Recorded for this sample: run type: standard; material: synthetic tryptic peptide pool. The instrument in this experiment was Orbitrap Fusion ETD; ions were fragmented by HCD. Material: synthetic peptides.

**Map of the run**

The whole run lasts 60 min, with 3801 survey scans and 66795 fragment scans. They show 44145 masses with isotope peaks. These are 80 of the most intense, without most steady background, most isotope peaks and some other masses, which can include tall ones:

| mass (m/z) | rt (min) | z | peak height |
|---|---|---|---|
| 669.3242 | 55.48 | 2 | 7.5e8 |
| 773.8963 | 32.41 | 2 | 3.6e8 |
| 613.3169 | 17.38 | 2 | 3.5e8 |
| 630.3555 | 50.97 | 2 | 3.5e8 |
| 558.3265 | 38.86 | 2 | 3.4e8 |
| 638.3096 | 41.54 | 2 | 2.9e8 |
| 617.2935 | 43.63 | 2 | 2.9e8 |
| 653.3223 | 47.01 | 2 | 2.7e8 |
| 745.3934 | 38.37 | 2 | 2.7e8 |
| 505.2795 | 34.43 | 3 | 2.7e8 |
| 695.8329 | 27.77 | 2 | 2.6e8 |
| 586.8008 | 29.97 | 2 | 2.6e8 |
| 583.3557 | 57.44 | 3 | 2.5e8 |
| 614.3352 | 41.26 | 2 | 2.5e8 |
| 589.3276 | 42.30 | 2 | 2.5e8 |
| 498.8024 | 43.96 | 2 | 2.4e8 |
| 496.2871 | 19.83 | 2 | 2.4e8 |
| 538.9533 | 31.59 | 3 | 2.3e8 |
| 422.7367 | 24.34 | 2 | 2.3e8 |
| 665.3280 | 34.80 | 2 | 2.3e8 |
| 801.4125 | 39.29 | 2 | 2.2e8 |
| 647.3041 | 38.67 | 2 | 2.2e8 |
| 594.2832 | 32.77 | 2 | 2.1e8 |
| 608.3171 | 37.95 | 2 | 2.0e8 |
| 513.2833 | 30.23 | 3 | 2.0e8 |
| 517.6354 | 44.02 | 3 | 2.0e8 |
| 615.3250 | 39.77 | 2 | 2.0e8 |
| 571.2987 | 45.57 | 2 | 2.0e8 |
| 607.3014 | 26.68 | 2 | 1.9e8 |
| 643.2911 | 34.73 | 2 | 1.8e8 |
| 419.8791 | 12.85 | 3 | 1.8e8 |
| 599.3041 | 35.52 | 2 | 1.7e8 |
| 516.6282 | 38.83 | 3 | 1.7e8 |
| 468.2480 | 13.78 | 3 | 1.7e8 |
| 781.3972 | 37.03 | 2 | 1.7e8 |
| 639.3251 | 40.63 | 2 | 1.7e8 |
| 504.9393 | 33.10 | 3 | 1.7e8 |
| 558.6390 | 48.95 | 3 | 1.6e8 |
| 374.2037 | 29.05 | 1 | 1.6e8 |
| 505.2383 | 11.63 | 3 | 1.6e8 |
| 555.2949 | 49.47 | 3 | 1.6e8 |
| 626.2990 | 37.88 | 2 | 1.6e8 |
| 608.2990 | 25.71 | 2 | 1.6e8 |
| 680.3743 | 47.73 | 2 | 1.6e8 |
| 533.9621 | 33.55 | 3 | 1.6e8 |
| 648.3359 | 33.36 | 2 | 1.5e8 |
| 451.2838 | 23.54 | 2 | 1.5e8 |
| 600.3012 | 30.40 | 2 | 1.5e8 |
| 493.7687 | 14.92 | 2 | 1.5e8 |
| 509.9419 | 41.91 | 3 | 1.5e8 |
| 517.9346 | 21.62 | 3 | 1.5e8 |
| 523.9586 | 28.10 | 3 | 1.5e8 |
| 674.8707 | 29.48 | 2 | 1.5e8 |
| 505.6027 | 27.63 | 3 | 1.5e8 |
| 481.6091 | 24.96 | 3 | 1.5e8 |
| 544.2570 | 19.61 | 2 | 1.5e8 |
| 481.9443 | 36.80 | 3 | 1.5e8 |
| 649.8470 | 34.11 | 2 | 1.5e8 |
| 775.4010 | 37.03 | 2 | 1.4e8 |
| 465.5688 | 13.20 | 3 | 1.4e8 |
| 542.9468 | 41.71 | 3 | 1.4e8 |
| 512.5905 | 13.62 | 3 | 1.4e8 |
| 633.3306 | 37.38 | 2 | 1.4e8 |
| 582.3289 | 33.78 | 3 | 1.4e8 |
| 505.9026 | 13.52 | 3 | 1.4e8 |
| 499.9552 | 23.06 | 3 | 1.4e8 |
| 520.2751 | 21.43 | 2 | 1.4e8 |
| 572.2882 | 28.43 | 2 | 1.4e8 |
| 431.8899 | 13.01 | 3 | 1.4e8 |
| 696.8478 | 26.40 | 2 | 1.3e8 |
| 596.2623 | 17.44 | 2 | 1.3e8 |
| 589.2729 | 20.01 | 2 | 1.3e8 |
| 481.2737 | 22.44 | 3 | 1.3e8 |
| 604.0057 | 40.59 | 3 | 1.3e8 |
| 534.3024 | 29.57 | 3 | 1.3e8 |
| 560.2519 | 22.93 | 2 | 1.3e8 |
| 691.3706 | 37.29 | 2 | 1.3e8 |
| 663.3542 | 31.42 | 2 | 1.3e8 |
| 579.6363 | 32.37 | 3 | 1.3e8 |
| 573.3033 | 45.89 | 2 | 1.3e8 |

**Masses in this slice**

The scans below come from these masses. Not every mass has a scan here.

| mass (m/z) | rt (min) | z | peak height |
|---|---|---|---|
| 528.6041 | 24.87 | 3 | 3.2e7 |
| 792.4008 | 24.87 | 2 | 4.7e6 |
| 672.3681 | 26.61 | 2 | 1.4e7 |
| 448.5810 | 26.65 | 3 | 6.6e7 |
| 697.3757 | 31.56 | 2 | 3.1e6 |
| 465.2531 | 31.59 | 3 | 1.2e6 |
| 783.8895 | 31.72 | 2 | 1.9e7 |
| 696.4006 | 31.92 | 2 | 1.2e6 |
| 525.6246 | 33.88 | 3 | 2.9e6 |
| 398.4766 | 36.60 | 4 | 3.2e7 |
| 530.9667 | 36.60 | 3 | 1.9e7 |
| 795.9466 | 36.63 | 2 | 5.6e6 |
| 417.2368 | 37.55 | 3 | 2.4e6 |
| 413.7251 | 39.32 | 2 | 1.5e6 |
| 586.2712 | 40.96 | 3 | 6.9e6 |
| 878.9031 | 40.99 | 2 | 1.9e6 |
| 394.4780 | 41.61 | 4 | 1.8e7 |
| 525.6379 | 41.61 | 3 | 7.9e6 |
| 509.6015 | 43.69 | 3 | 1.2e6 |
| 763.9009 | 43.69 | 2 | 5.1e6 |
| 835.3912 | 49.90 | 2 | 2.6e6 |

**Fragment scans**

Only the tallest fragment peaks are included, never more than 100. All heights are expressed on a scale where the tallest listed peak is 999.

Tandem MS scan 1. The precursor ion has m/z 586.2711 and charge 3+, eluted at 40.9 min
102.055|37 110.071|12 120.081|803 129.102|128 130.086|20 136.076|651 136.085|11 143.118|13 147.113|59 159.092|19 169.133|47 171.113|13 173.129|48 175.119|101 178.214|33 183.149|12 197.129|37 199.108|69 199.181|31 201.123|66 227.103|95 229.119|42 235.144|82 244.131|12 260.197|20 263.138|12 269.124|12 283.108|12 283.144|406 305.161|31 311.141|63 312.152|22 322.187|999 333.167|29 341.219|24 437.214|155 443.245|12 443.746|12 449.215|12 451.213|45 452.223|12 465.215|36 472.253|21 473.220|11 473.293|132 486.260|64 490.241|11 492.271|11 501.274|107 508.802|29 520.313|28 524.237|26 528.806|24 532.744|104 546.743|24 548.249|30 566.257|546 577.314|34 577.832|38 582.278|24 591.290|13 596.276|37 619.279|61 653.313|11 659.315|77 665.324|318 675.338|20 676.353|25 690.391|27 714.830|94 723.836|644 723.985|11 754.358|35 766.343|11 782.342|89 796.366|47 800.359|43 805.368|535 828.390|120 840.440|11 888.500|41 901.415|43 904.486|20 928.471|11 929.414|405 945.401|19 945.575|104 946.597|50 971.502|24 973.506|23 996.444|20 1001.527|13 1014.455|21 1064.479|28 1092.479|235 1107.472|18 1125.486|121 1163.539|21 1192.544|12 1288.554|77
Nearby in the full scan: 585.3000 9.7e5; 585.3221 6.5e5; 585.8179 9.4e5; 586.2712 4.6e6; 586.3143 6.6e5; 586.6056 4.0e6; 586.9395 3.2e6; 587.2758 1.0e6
Peak annotations: y1 at 175.119; y2 at 322.187; y3 at 437.214; y4 at 566.257; y5 at 665.324; y5(2+) at 333.167; y6 at 828.390; y8 at 1014.455; y10(2+) at 659.315; y11(2+) at 723.836; y12(2+) at 805.368; b2 at 311.141; b7 at 929.414; b7(2+) at 465.215; b8 at 1092.479; b8(2+) at 546.743; y2-NH3 at 305.161; y4-H2O at 548.249; y8-H2O at 996.444; y11-H2O(2+) at 714.830; y12-H2O(2+) at 796.366; a2 at 283.144; a7 at 901.415; a8 at 1064.479; int. VE-CO at 201.123; int. VE at 229.119; int. YV-CO at 235.144; int. YV at 263.138; int. YER at 449.215; int. ERFG at 490.241; int. YERF at 596.276; imm E at 102.055; imm F at 120.081; imm Y at 136.076
Shortlist:
1. FYERFGEYVEDFR (confidence 0.99)

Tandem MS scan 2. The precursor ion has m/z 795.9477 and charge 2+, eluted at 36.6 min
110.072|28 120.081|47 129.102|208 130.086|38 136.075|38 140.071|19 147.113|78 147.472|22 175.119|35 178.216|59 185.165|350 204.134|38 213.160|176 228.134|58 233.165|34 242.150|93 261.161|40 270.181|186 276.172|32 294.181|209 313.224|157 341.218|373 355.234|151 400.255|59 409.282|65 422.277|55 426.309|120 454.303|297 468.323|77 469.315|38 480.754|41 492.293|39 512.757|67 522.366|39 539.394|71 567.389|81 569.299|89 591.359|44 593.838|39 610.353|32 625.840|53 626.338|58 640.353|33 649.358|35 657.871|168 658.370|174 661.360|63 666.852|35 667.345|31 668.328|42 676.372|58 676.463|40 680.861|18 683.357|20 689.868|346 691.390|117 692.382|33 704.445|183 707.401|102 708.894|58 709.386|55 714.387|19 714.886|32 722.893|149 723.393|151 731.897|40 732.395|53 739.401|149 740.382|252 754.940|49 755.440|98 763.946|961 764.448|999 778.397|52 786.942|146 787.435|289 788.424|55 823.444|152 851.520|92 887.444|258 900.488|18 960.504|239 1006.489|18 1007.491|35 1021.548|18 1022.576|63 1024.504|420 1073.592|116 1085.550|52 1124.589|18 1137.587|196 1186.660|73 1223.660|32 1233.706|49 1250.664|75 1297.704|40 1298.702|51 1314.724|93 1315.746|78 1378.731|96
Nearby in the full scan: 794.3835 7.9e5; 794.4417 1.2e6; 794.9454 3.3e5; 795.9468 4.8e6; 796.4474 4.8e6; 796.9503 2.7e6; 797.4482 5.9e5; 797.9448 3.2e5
Peak annotations: y1 at 147.113; y2 at 294.181; y3 at 422.277; y5 at 683.357; y6 at 740.382; y7 at 887.444; y8 at 1024.504; y8(2+) at 512.757; y9 at 1137.587; y10 at 1250.664; y10(2+) at 625.840; y11(2+) at 661.360; y12 at 1378.731; y12(2+) at 689.868; y13(2+) at 739.401; b2 at 213.160; b3 at 270.181; b4 at 341.218; b5 at 454.303; b6 at 567.389; b7 at 704.445; b8 at 851.520; b10 at 1022.576; b12 at 1297.704; b12(2+) at 649.358; b13(2+) at 722.893; y1-H2O at 129.102; y1-NH3 at 130.086; y2-H2O at 276.172; y6-CH4SO at 676.372; y7-CH4SO at 823.444; y8-CH4SO at 960.504; y8-CH4SO(2+) at 480.754; y9-CH4SO at 1073.592; y10-CH4SO at 1186.660; y10-CH4SO(2+) at 593.838; y12-CH4SO at 1314.724; y12-CH4SO(2+) at 657.871; y13-CH4SO(2+) at 707.401; b12-CH4SO at 1233.706; b12-H2O(2+) at 640.353; b13-NH3(2+) at 714.387; a2 at 185.165; a4 at 313.224; a5 at 426.309; a6 at 539.394; p-CH4SO(2+) at 763.946; p-H2O(2+) at 786.942; p-NH3(2+) at 787.435; int. VGA at 228.134; int. GAL at 242.150; int. GALL at 355.234; imm H at 110.072; imm F at 120.081; y10(2+) M+1 at 626.338; y12-CH4SO(2+) M+1 at 658.370; b13-NH3(2+) M+1 at 714.886; b13(2+) M+1 at 723.393; p-CH4SO(2+) M+1 at 764.448; b12 M+1 at 1298.702; y12-CH4SO M+1 at 1315.746
Shortlist:
1. IVGALLHFGNM(+15.99)KFK (confidence 0.99)

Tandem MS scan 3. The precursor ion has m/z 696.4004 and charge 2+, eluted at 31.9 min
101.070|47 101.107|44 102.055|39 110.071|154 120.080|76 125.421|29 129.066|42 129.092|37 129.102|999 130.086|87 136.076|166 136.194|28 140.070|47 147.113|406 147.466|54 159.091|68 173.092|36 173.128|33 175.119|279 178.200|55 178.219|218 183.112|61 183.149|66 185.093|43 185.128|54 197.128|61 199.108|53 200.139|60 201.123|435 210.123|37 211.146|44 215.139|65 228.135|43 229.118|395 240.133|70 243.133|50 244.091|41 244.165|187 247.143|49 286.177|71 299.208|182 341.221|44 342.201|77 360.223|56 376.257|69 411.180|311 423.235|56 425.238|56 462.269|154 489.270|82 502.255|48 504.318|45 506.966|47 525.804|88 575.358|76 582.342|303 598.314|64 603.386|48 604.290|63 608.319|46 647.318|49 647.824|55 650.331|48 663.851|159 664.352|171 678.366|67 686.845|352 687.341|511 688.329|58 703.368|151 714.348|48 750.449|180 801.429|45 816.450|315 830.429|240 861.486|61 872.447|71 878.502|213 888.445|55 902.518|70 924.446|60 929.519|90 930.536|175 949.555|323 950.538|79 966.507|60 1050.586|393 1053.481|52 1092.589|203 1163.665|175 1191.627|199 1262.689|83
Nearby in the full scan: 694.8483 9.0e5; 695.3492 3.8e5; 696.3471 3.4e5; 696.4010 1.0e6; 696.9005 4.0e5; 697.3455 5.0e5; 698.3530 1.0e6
Peak annotations: y1 at 147.113; y3 at 376.257; y4 at 504.318; y5 at 603.386; y6 at 750.449; y7 at 878.502; y8 at 949.555; y9 at 1050.586; y9(2+) at 525.804; y10 at 1163.665; y10(2+) at 582.342; b2 at 229.118; b3 at 342.201; y1-H2O at 129.102; y1-NH3 at 130.086; y7-NH3 at 861.486; b4-H2O at 425.238; a1 at 102.055; a2 at 201.123; int. LTA at 286.177; imm Q at 101.070; imm K at 101.107; imm F at 120.080
Shortlist:
1. EVLTAQFVQKTK (confidence 0.98)

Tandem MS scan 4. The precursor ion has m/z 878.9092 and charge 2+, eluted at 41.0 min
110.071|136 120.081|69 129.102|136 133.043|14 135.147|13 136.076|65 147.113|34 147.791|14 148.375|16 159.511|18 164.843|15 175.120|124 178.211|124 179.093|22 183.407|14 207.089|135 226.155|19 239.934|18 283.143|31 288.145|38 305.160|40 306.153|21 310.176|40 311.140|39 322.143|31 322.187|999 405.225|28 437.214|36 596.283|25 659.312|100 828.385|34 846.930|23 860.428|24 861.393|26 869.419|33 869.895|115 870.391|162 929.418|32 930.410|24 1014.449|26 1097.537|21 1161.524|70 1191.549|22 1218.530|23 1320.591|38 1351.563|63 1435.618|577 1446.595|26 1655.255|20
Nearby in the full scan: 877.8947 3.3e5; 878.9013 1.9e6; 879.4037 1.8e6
The same neutral mass as scan 1, in a different charge state and at about the same time. The peaks in common include that scan's b2, b7, y1, y2, y3, y6, y8 and y10(2+).
Peak annotations: y1 at 175.120; y2 at 322.187; y3 at 437.214; y6 at 828.385; y8 at 1014.449; y9 at 1161.524; y10(2+) at 659.312; b2 at 311.140; b4 at 596.283; b7 at 929.418; b9 at 1191.549; b10 at 1320.591; b11 at 1435.618; y2-NH3 at 305.160; a2 at 283.143; p-H2O(2+) at 869.895; p-NH3(2+) at 870.391; imm F at 120.081; imm Y at 136.076; b7 M+1 at 930.410
Shortlist:
1. FYERFGEYVEDFR (confidence 0.90)

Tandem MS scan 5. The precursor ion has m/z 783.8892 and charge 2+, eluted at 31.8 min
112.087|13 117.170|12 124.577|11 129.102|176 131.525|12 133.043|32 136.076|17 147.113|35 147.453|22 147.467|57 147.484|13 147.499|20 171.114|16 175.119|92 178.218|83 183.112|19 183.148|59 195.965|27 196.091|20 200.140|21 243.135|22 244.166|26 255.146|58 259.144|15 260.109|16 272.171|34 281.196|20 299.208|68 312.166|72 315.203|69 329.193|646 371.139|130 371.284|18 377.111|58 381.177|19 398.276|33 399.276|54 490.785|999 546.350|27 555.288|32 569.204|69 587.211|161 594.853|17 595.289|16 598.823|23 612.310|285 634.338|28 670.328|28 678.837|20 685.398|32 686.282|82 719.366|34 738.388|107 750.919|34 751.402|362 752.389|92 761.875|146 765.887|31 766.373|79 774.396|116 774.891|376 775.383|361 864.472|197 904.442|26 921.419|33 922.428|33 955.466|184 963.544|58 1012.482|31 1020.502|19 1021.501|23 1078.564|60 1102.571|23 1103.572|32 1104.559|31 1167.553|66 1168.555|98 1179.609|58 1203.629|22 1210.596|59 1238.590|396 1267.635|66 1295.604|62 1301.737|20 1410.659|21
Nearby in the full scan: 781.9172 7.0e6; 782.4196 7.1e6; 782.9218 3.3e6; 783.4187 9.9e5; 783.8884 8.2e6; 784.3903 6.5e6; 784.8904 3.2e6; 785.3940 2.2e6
Peak annotations: y1 at 175.119; y2 at 272.171; y3 at 329.193; y5 at 555.288; y6 at 612.310; y9(2+) at 490.785; y11(2+) at 598.823; y12(2+) at 678.837; b3 at 371.139; b5 at 587.211; b6 at 686.282; b8 at 955.466; b9 at 1012.482; b11 at 1238.590; b12 at 1295.604; y2-NH3 at 255.146; y3-NH3 at 312.166; y6-NH3 at 595.289; y8-NH3 at 864.472; y9-NH3 at 963.544; y10-NH3 at 1078.564; y11-NH3 at 1179.609; y12-NH3(2+) at 670.328; y13-H2O(2+) at 719.366; b5-H2O at 569.204; a2 at 183.112; a11 at 1210.596; int. VC(+57.02) at 260.109; int. C(+57.02)TD at 377.111; int. PEGP at 381.177; imm R-NH3 at 112.087; imm C(cam) at 133.043
Shortlist:
1. (-17.03)-QVC(+57.02)TDVIRGPEGPR (confidence 0.99)

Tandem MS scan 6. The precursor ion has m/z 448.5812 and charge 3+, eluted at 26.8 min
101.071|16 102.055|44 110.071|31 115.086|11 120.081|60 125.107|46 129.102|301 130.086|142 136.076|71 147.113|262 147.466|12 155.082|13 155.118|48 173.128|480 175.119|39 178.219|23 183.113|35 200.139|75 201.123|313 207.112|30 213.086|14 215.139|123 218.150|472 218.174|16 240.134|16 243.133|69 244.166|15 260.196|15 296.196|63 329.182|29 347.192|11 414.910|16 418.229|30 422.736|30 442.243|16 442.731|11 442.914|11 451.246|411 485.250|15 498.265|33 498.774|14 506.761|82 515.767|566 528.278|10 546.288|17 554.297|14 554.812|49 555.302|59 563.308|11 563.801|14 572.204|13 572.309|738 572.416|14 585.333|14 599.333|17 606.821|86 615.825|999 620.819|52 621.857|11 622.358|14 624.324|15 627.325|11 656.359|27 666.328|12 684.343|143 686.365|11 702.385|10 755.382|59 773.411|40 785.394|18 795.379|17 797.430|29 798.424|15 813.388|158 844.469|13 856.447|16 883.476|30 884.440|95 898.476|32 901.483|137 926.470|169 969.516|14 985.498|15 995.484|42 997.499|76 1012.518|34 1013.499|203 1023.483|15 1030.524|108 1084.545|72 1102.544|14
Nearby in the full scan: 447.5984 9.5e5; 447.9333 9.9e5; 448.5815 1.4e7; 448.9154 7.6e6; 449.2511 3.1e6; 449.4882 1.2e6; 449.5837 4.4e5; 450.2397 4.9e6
Peak annotations: y1 at 147.113; y2 at 218.150; y3 at 347.192; y4 at 418.229; y6 at 546.288; y7 at 702.385; y9 at 844.469; y9(2+) at 422.736; y10 at 901.483; y10(2+) at 451.246; y11 at 1030.524; y11(2+) at 515.767; y12(2+) at 572.309; y13(2+) at 615.825; b2 at 201.123; b12(2+) at 563.801; y1-H2O at 129.102; y1-NH3 at 130.086; y2-H2O at 200.139; y3-H2O at 329.182; y6-H2O at 528.278; y10-H2O at 883.476; y10-H2O(2+) at 442.243; y10-NH3(2+) at 442.731; y11-H2O at 1012.518; y11-NH3 at 1013.499; y11-H2O(2+) at 506.761; y12-H2O(2+) at 563.308; y13-H2O(2+) at 606.821; b2-H2O at 183.113; b3-H2O at 296.196; a2 at 173.128; int. LE-CO at 215.139; int. LE at 243.133; imm E at 102.055
Shortlist:
1. LSLEGAARGAAEAK (confidence 0.99)

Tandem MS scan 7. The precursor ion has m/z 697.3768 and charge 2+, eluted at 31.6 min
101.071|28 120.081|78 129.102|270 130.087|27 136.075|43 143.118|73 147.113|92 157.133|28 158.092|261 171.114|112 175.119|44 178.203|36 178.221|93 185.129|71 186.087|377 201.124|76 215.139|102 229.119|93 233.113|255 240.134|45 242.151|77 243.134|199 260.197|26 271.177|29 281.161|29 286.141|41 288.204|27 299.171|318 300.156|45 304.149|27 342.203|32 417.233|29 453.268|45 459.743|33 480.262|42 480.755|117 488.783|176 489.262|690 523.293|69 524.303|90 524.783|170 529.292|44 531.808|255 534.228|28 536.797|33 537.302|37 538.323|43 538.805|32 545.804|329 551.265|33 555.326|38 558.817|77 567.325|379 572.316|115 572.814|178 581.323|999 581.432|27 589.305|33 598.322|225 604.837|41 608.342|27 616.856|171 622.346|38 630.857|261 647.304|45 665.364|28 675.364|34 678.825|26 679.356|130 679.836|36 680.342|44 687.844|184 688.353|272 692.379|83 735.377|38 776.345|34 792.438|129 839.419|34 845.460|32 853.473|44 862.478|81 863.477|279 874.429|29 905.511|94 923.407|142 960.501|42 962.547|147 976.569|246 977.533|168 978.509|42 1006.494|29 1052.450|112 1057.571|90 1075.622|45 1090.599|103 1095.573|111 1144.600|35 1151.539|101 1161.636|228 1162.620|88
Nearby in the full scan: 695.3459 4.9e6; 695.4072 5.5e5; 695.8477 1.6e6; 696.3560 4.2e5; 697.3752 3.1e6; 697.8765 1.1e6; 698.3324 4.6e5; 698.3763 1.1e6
Peak annotations: y2 at 233.113; y3 at 304.149; y4 at 417.233; y8 at 839.419; y10 at 1095.573; y11(2+) at 604.837; b2 at 186.087; b3 at 299.171; b5 at 555.326; b6 at 692.379; b9(2+) at 489.262; b10 at 1090.599; b10(2+) at 545.804; b11 at 1161.636; b11(2+) at 581.323; b12(2+) at 630.857; y3-H2O at 286.141; b3-H2O at 281.161; b8-NH3 at 845.460; b10-H2O(2+) at 536.797; b11-NH3 at 1144.600; b11-H2O(2+) at 572.316; b11-NH3(2+) at 572.814; b12-NH3(2+) at 622.346; a2 at 158.092; a3 at 271.177; int. GL-CO at 143.118; int. AL-CO at 157.133; int. GL at 171.114; int. AL at 185.129; int. LD-CO at 201.124; int. LD at 229.119; int. DLA at 300.156; int. LDL at 342.203; imm Q at 101.071; b10-H2O(2+) M+1 at 537.302; b11 M+1 at 1162.620
Shortlist:
1. NALKQHGLDLAVD (confidence 0.99)

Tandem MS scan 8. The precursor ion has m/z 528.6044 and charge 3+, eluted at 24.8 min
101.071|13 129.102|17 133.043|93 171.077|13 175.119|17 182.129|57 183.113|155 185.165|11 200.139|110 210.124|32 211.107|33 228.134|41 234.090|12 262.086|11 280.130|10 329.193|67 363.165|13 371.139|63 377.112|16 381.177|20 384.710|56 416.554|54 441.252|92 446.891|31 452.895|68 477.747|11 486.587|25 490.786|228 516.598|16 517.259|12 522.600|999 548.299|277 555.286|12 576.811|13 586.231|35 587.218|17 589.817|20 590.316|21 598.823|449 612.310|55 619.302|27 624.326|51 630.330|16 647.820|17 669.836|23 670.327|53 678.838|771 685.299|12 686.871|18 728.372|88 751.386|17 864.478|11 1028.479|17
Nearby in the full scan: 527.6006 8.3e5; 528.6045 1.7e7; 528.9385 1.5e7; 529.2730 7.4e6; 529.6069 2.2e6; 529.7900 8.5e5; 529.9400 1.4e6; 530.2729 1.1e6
Against scan 5, this peptide measures about 17.03 Da heavier. Recurring here: scan 5's y1, y3, y5, y6, y9(2+), y11(2+) and y12(2+).
Peak annotations: y1 at 175.119; y3 at 329.193; y5 at 555.286; y6 at 612.310; y7(2+) at 384.710; y8(2+) at 441.252; y9(2+) at 490.786; y10(2+) at 548.299; y11(2+) at 598.823; y12(2+) at 678.838; y12(3+) at 452.895; y13(2+) at 728.372; b2 at 228.134; y7-NH3 at 751.386; y11-H2O(2+) at 589.817; y12-H2O(2+) at 669.836; y12-NH3(2+) at 670.327; b2-H2O at 210.124; b2-NH3 at 211.107; b3-NH3 at 371.139; b5-H2O at 586.231; b5-NH3 at 587.218; b6-H2O at 685.299; b8-H2O(2+) at 477.747; b11-H2O(2+) at 619.302; b12-H2O(2+) at 647.820; a1 at 101.071; a2 at 200.139; p-H2O(3+) at 522.600; int. C(+57.02)T-CO at 234.090; int. C(+57.02)T at 262.086; int. C(+57.02)TD at 377.112; int. PEGP at 381.177; imm C(cam) at 133.043; y11-H2O(2+) M+1 at 590.316
Shortlist:
1. QVC(+57.02)TDVIRGPEGPR (confidence 0.99)

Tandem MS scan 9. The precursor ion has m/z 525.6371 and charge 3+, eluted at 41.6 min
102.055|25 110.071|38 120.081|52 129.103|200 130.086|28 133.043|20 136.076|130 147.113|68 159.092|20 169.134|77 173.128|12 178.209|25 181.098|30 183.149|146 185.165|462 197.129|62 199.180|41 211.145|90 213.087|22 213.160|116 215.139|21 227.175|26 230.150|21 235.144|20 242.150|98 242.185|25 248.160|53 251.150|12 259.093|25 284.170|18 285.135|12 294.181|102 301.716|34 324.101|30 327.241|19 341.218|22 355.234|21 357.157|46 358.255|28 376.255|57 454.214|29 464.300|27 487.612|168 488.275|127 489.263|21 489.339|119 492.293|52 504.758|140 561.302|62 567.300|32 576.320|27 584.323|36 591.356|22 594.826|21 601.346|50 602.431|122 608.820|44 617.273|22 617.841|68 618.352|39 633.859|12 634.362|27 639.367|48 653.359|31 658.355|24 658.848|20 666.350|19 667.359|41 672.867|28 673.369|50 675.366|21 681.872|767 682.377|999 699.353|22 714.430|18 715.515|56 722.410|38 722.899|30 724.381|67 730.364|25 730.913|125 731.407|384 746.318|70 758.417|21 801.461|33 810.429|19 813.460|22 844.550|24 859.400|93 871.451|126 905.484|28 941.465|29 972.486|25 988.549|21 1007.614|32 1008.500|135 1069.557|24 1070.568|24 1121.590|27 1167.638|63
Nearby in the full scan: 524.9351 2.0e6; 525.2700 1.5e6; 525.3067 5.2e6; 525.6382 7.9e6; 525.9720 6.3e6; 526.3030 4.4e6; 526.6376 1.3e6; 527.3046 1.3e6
Against scan 2, the neutral mass is about 15.99 Da lighter. The peaks in common include scan 2's b2, b4, y1 and y2. Moved by the same mass, divided by the ion's charge: that scan's y5 to 667.359, y6 to 724.381, y7 to 871.451, y8 to 1008.500, y8(2+) to 504.758.
Peak annotations: y1 at 147.113; y2 at 294.181; y5 at 667.359; y6 at 724.381; y7 at 871.451; y8 at 1008.500; y8(2+) at 504.758; y9 at 1121.590; y9(2+) at 561.302; y10(2+) at 617.841; y11(2+) at 653.359; y12(2+) at 681.872; y13(2+) at 731.407; b2 at 213.160; b4 at 341.218; y1-H2O at 129.103; y1-NH3 at 130.086; y13-NH3(2+) at 722.899; a2 at 185.165; a3 at 242.185; int. GAL at 242.150; int. GALL at 355.234; imm H at 110.071; imm F at 120.081; y10(2+) M+1 at 618.352; y12(2+) M+1 at 682.377
Shortlist:
1. IVGALLHFGNMKFK (confidence 0.99)

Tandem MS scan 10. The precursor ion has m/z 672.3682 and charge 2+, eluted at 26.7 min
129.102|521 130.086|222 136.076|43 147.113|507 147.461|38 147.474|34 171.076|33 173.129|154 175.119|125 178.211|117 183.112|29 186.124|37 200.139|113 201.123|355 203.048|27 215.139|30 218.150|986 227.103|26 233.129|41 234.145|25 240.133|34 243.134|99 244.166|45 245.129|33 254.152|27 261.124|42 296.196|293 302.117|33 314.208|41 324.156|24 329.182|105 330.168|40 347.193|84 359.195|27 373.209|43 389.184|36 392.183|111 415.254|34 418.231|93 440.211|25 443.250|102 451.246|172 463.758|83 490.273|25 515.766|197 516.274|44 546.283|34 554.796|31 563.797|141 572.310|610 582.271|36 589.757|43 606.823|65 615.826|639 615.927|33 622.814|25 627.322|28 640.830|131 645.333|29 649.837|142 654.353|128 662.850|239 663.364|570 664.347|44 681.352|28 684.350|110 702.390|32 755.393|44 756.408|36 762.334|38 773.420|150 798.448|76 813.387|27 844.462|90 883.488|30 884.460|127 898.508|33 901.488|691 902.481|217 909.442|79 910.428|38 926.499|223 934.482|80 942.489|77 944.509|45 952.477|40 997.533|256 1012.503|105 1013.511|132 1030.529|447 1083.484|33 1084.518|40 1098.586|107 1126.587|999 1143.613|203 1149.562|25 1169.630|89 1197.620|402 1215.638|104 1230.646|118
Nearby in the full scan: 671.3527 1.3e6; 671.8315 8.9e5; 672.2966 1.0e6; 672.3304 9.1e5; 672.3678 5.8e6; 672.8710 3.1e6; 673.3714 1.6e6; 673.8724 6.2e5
The same neutral mass as scan 6, in a different charge state and at about the same time. The peaks in common include that scan's y7, y9, y10, y10(2+), y11, y11(2+), y12(2+) and y13(2+).
Peak annotations: y1 at 147.113; y2 at 218.150; y3 at 347.193; y4 at 418.231; y6 at 546.283; y7 at 702.390; y8 at 773.420; y9 at 844.462; y10 at 901.488; y10(2+) at 451.246; y11 at 1030.529; y11(2+) at 515.766; y12 at 1143.613; y12(2+) at 572.310; y13 at 1230.646; y13(2+) at 615.826; b2 at 201.123; b3 at 314.208; b4 at 443.250; b8 at 798.448; b10 at 926.499; b10(2+) at 463.758; b12 at 1126.587; b12(2+) at 563.797; b13 at 1197.620; y1-H2O at 129.102; y1-NH3 at 130.086; y2-H2O at 200.139; y3-H2O at 329.182; y3-NH3 at 330.168; y8-NH3 at 756.408; y10-NH3 at 884.460; y13-H2O(2+) at 606.823; b2-H2O at 183.112; b3-H2O at 296.196; b11-H2O(2+) at 490.273; b12-H2O(2+) at 554.796; a2 at 173.129; a4 at 415.254; a10 at 898.508; a12 at 1098.586; a13 at 1169.630; p-H2O(2+) at 663.364; int. LE-CO at 215.139; int. LE at 243.134; y11(2+) M+1 at 516.274; y10 M+1 at 902.481
Shortlist:
1. LSLEGAARGAAEAK (confidence 0.99)

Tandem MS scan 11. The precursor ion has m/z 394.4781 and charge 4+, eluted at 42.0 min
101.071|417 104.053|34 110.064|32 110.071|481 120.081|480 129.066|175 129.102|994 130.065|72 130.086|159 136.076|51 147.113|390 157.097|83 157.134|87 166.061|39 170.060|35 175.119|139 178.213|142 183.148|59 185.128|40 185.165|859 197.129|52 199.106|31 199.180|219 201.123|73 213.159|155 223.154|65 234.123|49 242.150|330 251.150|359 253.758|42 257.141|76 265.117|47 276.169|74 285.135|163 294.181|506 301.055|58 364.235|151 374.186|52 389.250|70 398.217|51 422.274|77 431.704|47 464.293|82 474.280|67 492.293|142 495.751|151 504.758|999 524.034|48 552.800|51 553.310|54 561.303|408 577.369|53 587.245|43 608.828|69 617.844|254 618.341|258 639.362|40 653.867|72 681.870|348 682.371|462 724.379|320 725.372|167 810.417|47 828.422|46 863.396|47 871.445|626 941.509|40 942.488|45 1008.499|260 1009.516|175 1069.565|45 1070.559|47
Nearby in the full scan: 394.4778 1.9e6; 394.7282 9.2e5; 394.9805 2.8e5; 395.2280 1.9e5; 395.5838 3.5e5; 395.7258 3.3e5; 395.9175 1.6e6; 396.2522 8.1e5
Same neutral mass as scan 9, in a different charge state and at about the same time. The peaks in common include scan 9's y2, y6, y7, y8, y8(2+), y9(2+), y10(2+) and y12(2+).
Peak annotations: y1 at 147.113; y2 at 294.181; y3 at 422.274; y4 at 553.310; y6 at 724.379; y7 at 871.445; y8 at 1008.499; y8(2+) at 504.758; y9(2+) at 561.303; y10(2+) at 617.844; y12(2+) at 681.870; b2 at 213.159; y1-H2O at 129.102; y1-NH3 at 130.086; y2-H2O at 276.169; a2 at 185.165; int. GA-CO at 101.071; int. GA at 129.066; int. VG at 157.097; int. AL-CO at 157.134; int. AL at 185.128; int. LH-CO at 223.154; int. GAL at 242.150; int. LH at 251.150; int. HF-CO at 257.141; int. HF at 285.135; int. LLH at 364.235; int. NMK at 374.186; int. LHF at 398.217; imm M at 104.053; imm H at 110.071; imm F at 120.081; y10(2+) M+1 at 618.341; y12(2+) M+1 at 682.371; y6 M+1 at 725.372; y8 M+1 at 1009.516
Shortlist:
1. IVGALLHFGNMKFK (confidence 0.99)

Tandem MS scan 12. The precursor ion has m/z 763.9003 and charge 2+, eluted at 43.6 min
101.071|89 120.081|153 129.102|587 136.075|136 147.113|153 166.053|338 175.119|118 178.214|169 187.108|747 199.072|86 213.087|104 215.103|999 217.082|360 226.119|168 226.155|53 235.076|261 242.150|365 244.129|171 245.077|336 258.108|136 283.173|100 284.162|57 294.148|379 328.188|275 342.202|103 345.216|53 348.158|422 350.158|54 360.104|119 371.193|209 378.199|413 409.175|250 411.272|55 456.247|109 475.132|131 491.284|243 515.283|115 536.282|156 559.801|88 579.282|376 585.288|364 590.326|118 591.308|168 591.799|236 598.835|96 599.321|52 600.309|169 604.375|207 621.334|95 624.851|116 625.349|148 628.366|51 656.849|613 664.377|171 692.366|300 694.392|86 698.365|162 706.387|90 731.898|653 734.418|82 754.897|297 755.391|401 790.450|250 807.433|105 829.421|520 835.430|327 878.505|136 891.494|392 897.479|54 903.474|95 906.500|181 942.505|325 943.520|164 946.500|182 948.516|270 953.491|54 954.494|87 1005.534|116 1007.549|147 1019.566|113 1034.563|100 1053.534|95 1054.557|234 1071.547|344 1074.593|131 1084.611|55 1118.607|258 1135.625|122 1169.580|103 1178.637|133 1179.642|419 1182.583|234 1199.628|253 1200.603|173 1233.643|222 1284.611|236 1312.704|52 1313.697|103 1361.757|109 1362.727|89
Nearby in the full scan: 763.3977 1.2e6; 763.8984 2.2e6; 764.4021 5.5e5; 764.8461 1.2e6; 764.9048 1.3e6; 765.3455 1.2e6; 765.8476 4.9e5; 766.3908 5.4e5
Peak annotations: y1 at 166.053; y2 at 294.148; y3 at 409.175; y5 at 579.282; y6 at 692.366; y7 at 829.421; y8 at 942.505; y9 at 1071.547; y9(2+) at 536.282; y10 at 1199.628; y10(2+) at 600.309; y11 at 1312.704; y11(2+) at 656.849; y12(2+) at 706.387; b2 at 215.103; b3 at 328.188; b4 at 456.247; b5 at 585.288; b6 at 698.365; b7 at 835.430; b8 at 948.516; b9 at 1005.534; b10 at 1118.607; b11 at 1233.643; b12 at 1361.757; y5-CH4SO at 515.283; y6-CH4SO at 628.366; y8-CH4SO at 878.505; y9-CH4SO at 1007.549; y9-H2O at 1053.534; y10-CH4SO at 1135.625; y10-NH3 at 1182.583; y10-H2O(2+) at 591.308; y10-NH3(2+) at 591.799; y11-CH4SO(2+) at 624.851; a2 at 187.108; a7 at 807.433; p-CH4SO(2+) at 731.898; p-H2O(2+) at 754.897; p-NH3(2+) at 755.391; int. IQ at 242.150; int. DK at 244.129; int. QE at 258.108; int. IQE at 371.193; imm Q at 101.071; y11-CH4SO(2+) M+1 at 625.349; y8 M+1 at 943.520
Shortlist:
1. DVIQELHLGLDKM(+15.99) (confidence 0.99)

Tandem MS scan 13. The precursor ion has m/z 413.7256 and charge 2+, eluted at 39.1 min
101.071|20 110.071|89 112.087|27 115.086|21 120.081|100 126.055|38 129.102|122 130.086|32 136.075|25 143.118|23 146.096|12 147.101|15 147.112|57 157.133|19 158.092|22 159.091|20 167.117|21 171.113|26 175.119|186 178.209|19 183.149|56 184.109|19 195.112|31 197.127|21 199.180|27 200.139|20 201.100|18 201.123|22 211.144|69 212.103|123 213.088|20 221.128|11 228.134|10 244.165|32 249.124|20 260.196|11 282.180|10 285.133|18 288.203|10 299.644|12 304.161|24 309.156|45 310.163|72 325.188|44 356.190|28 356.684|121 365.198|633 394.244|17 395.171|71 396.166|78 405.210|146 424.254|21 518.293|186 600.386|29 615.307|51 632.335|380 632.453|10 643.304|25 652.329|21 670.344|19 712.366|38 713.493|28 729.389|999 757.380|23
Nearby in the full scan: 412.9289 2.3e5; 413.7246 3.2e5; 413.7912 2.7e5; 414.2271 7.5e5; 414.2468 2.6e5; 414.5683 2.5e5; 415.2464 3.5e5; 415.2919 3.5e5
Peak annotations: y1 at 175.119; y2 at 304.161; y3 at 405.210; y4 at 518.293; y5 at 632.335; y6 at 729.389; y6(2+) at 365.198; b2 at 195.112; b3 at 309.156; b6 at 652.329; y1-NH3 at 158.092; y5-NH3 at 615.307; y6-NH3 at 712.366; y6-H2O(2+) at 356.190; y6-NH3(2+) at 356.684; a2 at 167.117; int. PN-CO at 184.109; int. NL-CO at 200.139; int. PN at 212.103; int. NL at 228.134; int. PNL at 325.188; imm R-NH3 at 112.087
Shortlist:
1. PPNLTER (confidence 0.99)

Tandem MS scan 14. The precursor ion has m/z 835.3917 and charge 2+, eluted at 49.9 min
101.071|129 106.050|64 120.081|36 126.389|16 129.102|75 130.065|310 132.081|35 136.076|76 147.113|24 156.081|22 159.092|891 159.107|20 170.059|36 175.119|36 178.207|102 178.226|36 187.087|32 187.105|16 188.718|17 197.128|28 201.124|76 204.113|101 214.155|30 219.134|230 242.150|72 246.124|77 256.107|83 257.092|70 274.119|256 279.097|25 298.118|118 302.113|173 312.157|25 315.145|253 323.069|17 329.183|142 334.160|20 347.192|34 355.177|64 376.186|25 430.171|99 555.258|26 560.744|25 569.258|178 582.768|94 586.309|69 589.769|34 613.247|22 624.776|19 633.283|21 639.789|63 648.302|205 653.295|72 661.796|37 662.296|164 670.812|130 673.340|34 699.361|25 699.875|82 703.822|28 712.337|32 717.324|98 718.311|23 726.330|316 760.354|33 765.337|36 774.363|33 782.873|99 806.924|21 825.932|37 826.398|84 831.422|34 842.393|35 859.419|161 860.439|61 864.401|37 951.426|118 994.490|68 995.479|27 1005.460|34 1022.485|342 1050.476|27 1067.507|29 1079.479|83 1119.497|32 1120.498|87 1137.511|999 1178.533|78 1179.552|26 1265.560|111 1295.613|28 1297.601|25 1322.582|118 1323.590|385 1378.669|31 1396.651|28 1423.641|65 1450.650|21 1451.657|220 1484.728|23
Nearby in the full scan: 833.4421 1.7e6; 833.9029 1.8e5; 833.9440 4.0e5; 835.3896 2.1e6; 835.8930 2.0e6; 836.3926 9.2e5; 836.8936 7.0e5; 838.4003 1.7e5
Peak annotations: y1 at 106.050; y2 at 219.134; y3 at 347.192; y5 at 648.302; y10 at 1297.601; y11 at 1396.651; b2 at 274.119; b5 at 586.309; b6 at 673.340; b7 at 859.419; b8 at 1022.485; b9 at 1137.511; b9(2+) at 569.258; b10 at 1323.590; b10(2+) at 662.296; b11 at 1451.657; b11(2+) at 726.330; b12(2+) at 782.873; y2-H2O at 201.124; y3-H2O at 329.183; y11-H2O at 1378.669; b2-H2O at 256.107; b3-H2O at 355.177; b7-NH3 at 842.393; b8-NH3 at 1005.460; b9-H2O at 1119.497; b9-NH3 at 1120.498; b9-NH3(2+) at 560.744; b10-H2O(2+) at 653.295; b11-H2O(2+) at 717.324; b12-NH3(2+) at 774.363; a2 at 246.124; a7 at 831.422; a8 at 994.490; a11 at 1423.641; p-H2O(2+) at 826.398; int. SV at 187.105; int. QL-CO at 214.155; int. QL at 242.150; int. YD at 279.097; int. DW at 302.113; int. WQ at 315.145; int. DWQ at 430.171; imm Q at 101.071; imm Y at 136.076; imm W at 159.092; a8 M+1 at 995.479
Shortlist:
1. WSVGRSWYDWQLS (confidence 0.99)

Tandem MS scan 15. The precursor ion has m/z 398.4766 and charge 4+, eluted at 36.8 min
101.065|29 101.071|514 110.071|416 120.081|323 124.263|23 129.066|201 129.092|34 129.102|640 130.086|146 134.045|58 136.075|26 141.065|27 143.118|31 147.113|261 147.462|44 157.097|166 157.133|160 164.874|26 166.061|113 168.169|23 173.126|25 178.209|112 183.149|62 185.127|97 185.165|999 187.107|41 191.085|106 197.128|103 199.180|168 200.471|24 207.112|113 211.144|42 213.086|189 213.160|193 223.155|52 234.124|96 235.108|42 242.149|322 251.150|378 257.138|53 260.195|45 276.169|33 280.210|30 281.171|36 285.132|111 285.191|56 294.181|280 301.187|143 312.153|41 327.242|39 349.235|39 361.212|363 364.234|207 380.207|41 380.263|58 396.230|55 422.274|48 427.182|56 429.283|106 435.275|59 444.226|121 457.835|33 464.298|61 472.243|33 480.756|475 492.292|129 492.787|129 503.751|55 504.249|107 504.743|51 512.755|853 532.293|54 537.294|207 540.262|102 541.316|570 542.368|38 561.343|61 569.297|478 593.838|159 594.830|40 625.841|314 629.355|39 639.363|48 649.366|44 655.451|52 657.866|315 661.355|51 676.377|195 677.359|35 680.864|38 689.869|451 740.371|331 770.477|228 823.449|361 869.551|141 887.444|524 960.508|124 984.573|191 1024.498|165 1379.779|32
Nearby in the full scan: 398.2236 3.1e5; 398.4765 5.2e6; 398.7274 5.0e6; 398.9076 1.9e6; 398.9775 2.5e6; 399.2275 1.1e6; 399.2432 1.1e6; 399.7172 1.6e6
The same neutral mass as scan 2, in a different charge state and at about the same time. Shared peaks include scan 2's y3, y6, y7, y8, y8(2+), y10(2+), y11(2+) and y12(2+).
Peak annotations: y1 at 147.113; y2 at 294.181; y3 at 422.274; y6 at 740.371; y7 at 887.444; y7(2+) at 444.226; y8 at 1024.498; y8(2+) at 512.755; y10(2+) at 625.841; y11(2+) at 661.355; y12(2+) at 689.869; b2 at 213.160; b12(2+) at 649.366; y1-H2O at 129.102; y1-NH3 at 130.086; y2-H2O at 276.169; y6-CH4SO at 676.377; y7-CH4SO at 823.449; y8-CH4SO at 960.508; y8-CH4SO(2+) at 480.756; y10-CH4SO(2+) at 593.838; y11-CH4SO(2+) at 629.355; y12-CH4SO(2+) at 657.866; a2 at 185.165; int. GAL at 242.149; int. LLH at 364.234; int. ALLH at 435.275; imm H at 110.071; imm F at 120.081
Shortlist:
1. IVGALLHFGNM(+15.99)KFK (confidence 0.99)

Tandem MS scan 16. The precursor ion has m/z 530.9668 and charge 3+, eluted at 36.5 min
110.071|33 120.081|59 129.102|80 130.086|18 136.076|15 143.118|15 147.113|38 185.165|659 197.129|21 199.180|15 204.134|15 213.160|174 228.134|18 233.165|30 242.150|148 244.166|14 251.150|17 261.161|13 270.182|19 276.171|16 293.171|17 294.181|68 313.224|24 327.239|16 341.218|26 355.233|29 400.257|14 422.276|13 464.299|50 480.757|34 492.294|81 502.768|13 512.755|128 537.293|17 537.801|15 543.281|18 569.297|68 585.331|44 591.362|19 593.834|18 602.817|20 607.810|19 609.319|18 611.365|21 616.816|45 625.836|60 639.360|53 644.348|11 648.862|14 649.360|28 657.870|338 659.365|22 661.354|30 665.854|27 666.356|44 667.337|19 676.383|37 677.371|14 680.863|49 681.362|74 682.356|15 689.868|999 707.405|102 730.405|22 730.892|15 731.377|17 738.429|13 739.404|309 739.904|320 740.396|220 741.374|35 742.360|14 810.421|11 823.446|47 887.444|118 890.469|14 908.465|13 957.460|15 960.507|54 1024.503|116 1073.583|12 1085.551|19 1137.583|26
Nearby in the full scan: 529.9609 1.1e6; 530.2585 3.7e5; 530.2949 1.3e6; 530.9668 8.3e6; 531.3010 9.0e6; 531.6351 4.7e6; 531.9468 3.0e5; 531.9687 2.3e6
Same neutral mass as scan 15, at another charge and at about the same time. Recurring here: that scan's y2, y3, y7, y8, y8(2+), y10(2+), y11(2+) and y12(2+).
Peak annotations: y1 at 147.113; y2 at 294.181; y3 at 422.276; y7 at 887.444; y8 at 1024.503; y8(2+) at 512.755; y9 at 1137.583; y10(2+) at 625.836; y11(2+) at 661.354; y12(2+) at 689.868; y13(2+) at 739.404; b2 at 213.160; b3 at 270.182; b4 at 341.218; b12(2+) at 649.360; y1-H2O at 129.102; y1-NH3 at 130.086; y2-H2O at 276.171; y6-CH4SO at 676.383; y7-CH4SO at 823.446; y8-CH4SO at 960.507; y8-CH4SO(2+) at 480.757; y9-CH4SO at 1073.583; y10-CH4SO(2+) at 593.834; y12-CH4SO(2+) at 657.870; y12-NH3(2+) at 681.362; y13-CH4SO(2+) at 707.405; y13-NH3(2+) at 730.892; a2 at 185.165; a4 at 313.224; int. VGA at 228.134; int. GAL at 242.150; int. LH at 251.150; int. GALL at 355.233; imm H at 110.071; imm F at 120.081; y13(2+) M+1 at 739.904; y13(2+) M+2 at 740.396
Shortlist:
1. IVGALLHFGNM(+15.99)KFK (confidence 0.99)

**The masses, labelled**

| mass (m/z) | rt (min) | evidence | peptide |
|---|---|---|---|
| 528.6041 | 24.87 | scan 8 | QVC(+57.02)TDVIRGPEGPR |
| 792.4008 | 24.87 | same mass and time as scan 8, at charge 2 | QVC(+57.02)TDVIRGPEGPR |
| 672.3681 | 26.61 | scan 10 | LSLEGAARGAAEAK |
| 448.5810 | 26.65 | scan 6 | LSLEGAARGAAEAK |
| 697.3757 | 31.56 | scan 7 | NALKQHGLDLAVD |
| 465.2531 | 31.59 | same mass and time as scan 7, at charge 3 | NALKQHGLDLAVD |
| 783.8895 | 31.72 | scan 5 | (-17.03)-QVC(+57.02)TDVIRGPEGPR |
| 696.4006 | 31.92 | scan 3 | EVLTAQFVQKTK |
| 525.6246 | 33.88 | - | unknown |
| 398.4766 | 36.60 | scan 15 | IVGALLHFGNM(+15.99)KFK |
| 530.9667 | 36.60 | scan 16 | IVGALLHFGNM(+15.99)KFK |
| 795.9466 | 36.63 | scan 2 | IVGALLHFGNM(+15.99)KFK |
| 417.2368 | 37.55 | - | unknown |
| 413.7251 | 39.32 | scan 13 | PPNLTER |
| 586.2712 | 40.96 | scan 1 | FYERFGEYVEDFR |
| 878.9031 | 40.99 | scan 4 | FYERFGEYVEDFR |
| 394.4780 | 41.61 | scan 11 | IVGALLHFGNMKFK |
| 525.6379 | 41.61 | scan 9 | IVGALLHFGNMKFK |
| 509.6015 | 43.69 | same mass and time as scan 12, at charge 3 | DVIQELHLGLDKM(+15.99) |
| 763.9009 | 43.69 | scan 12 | DVIQELHLGLDKM(+15.99) |
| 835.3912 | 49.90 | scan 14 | WSVGRSWYDWQLS |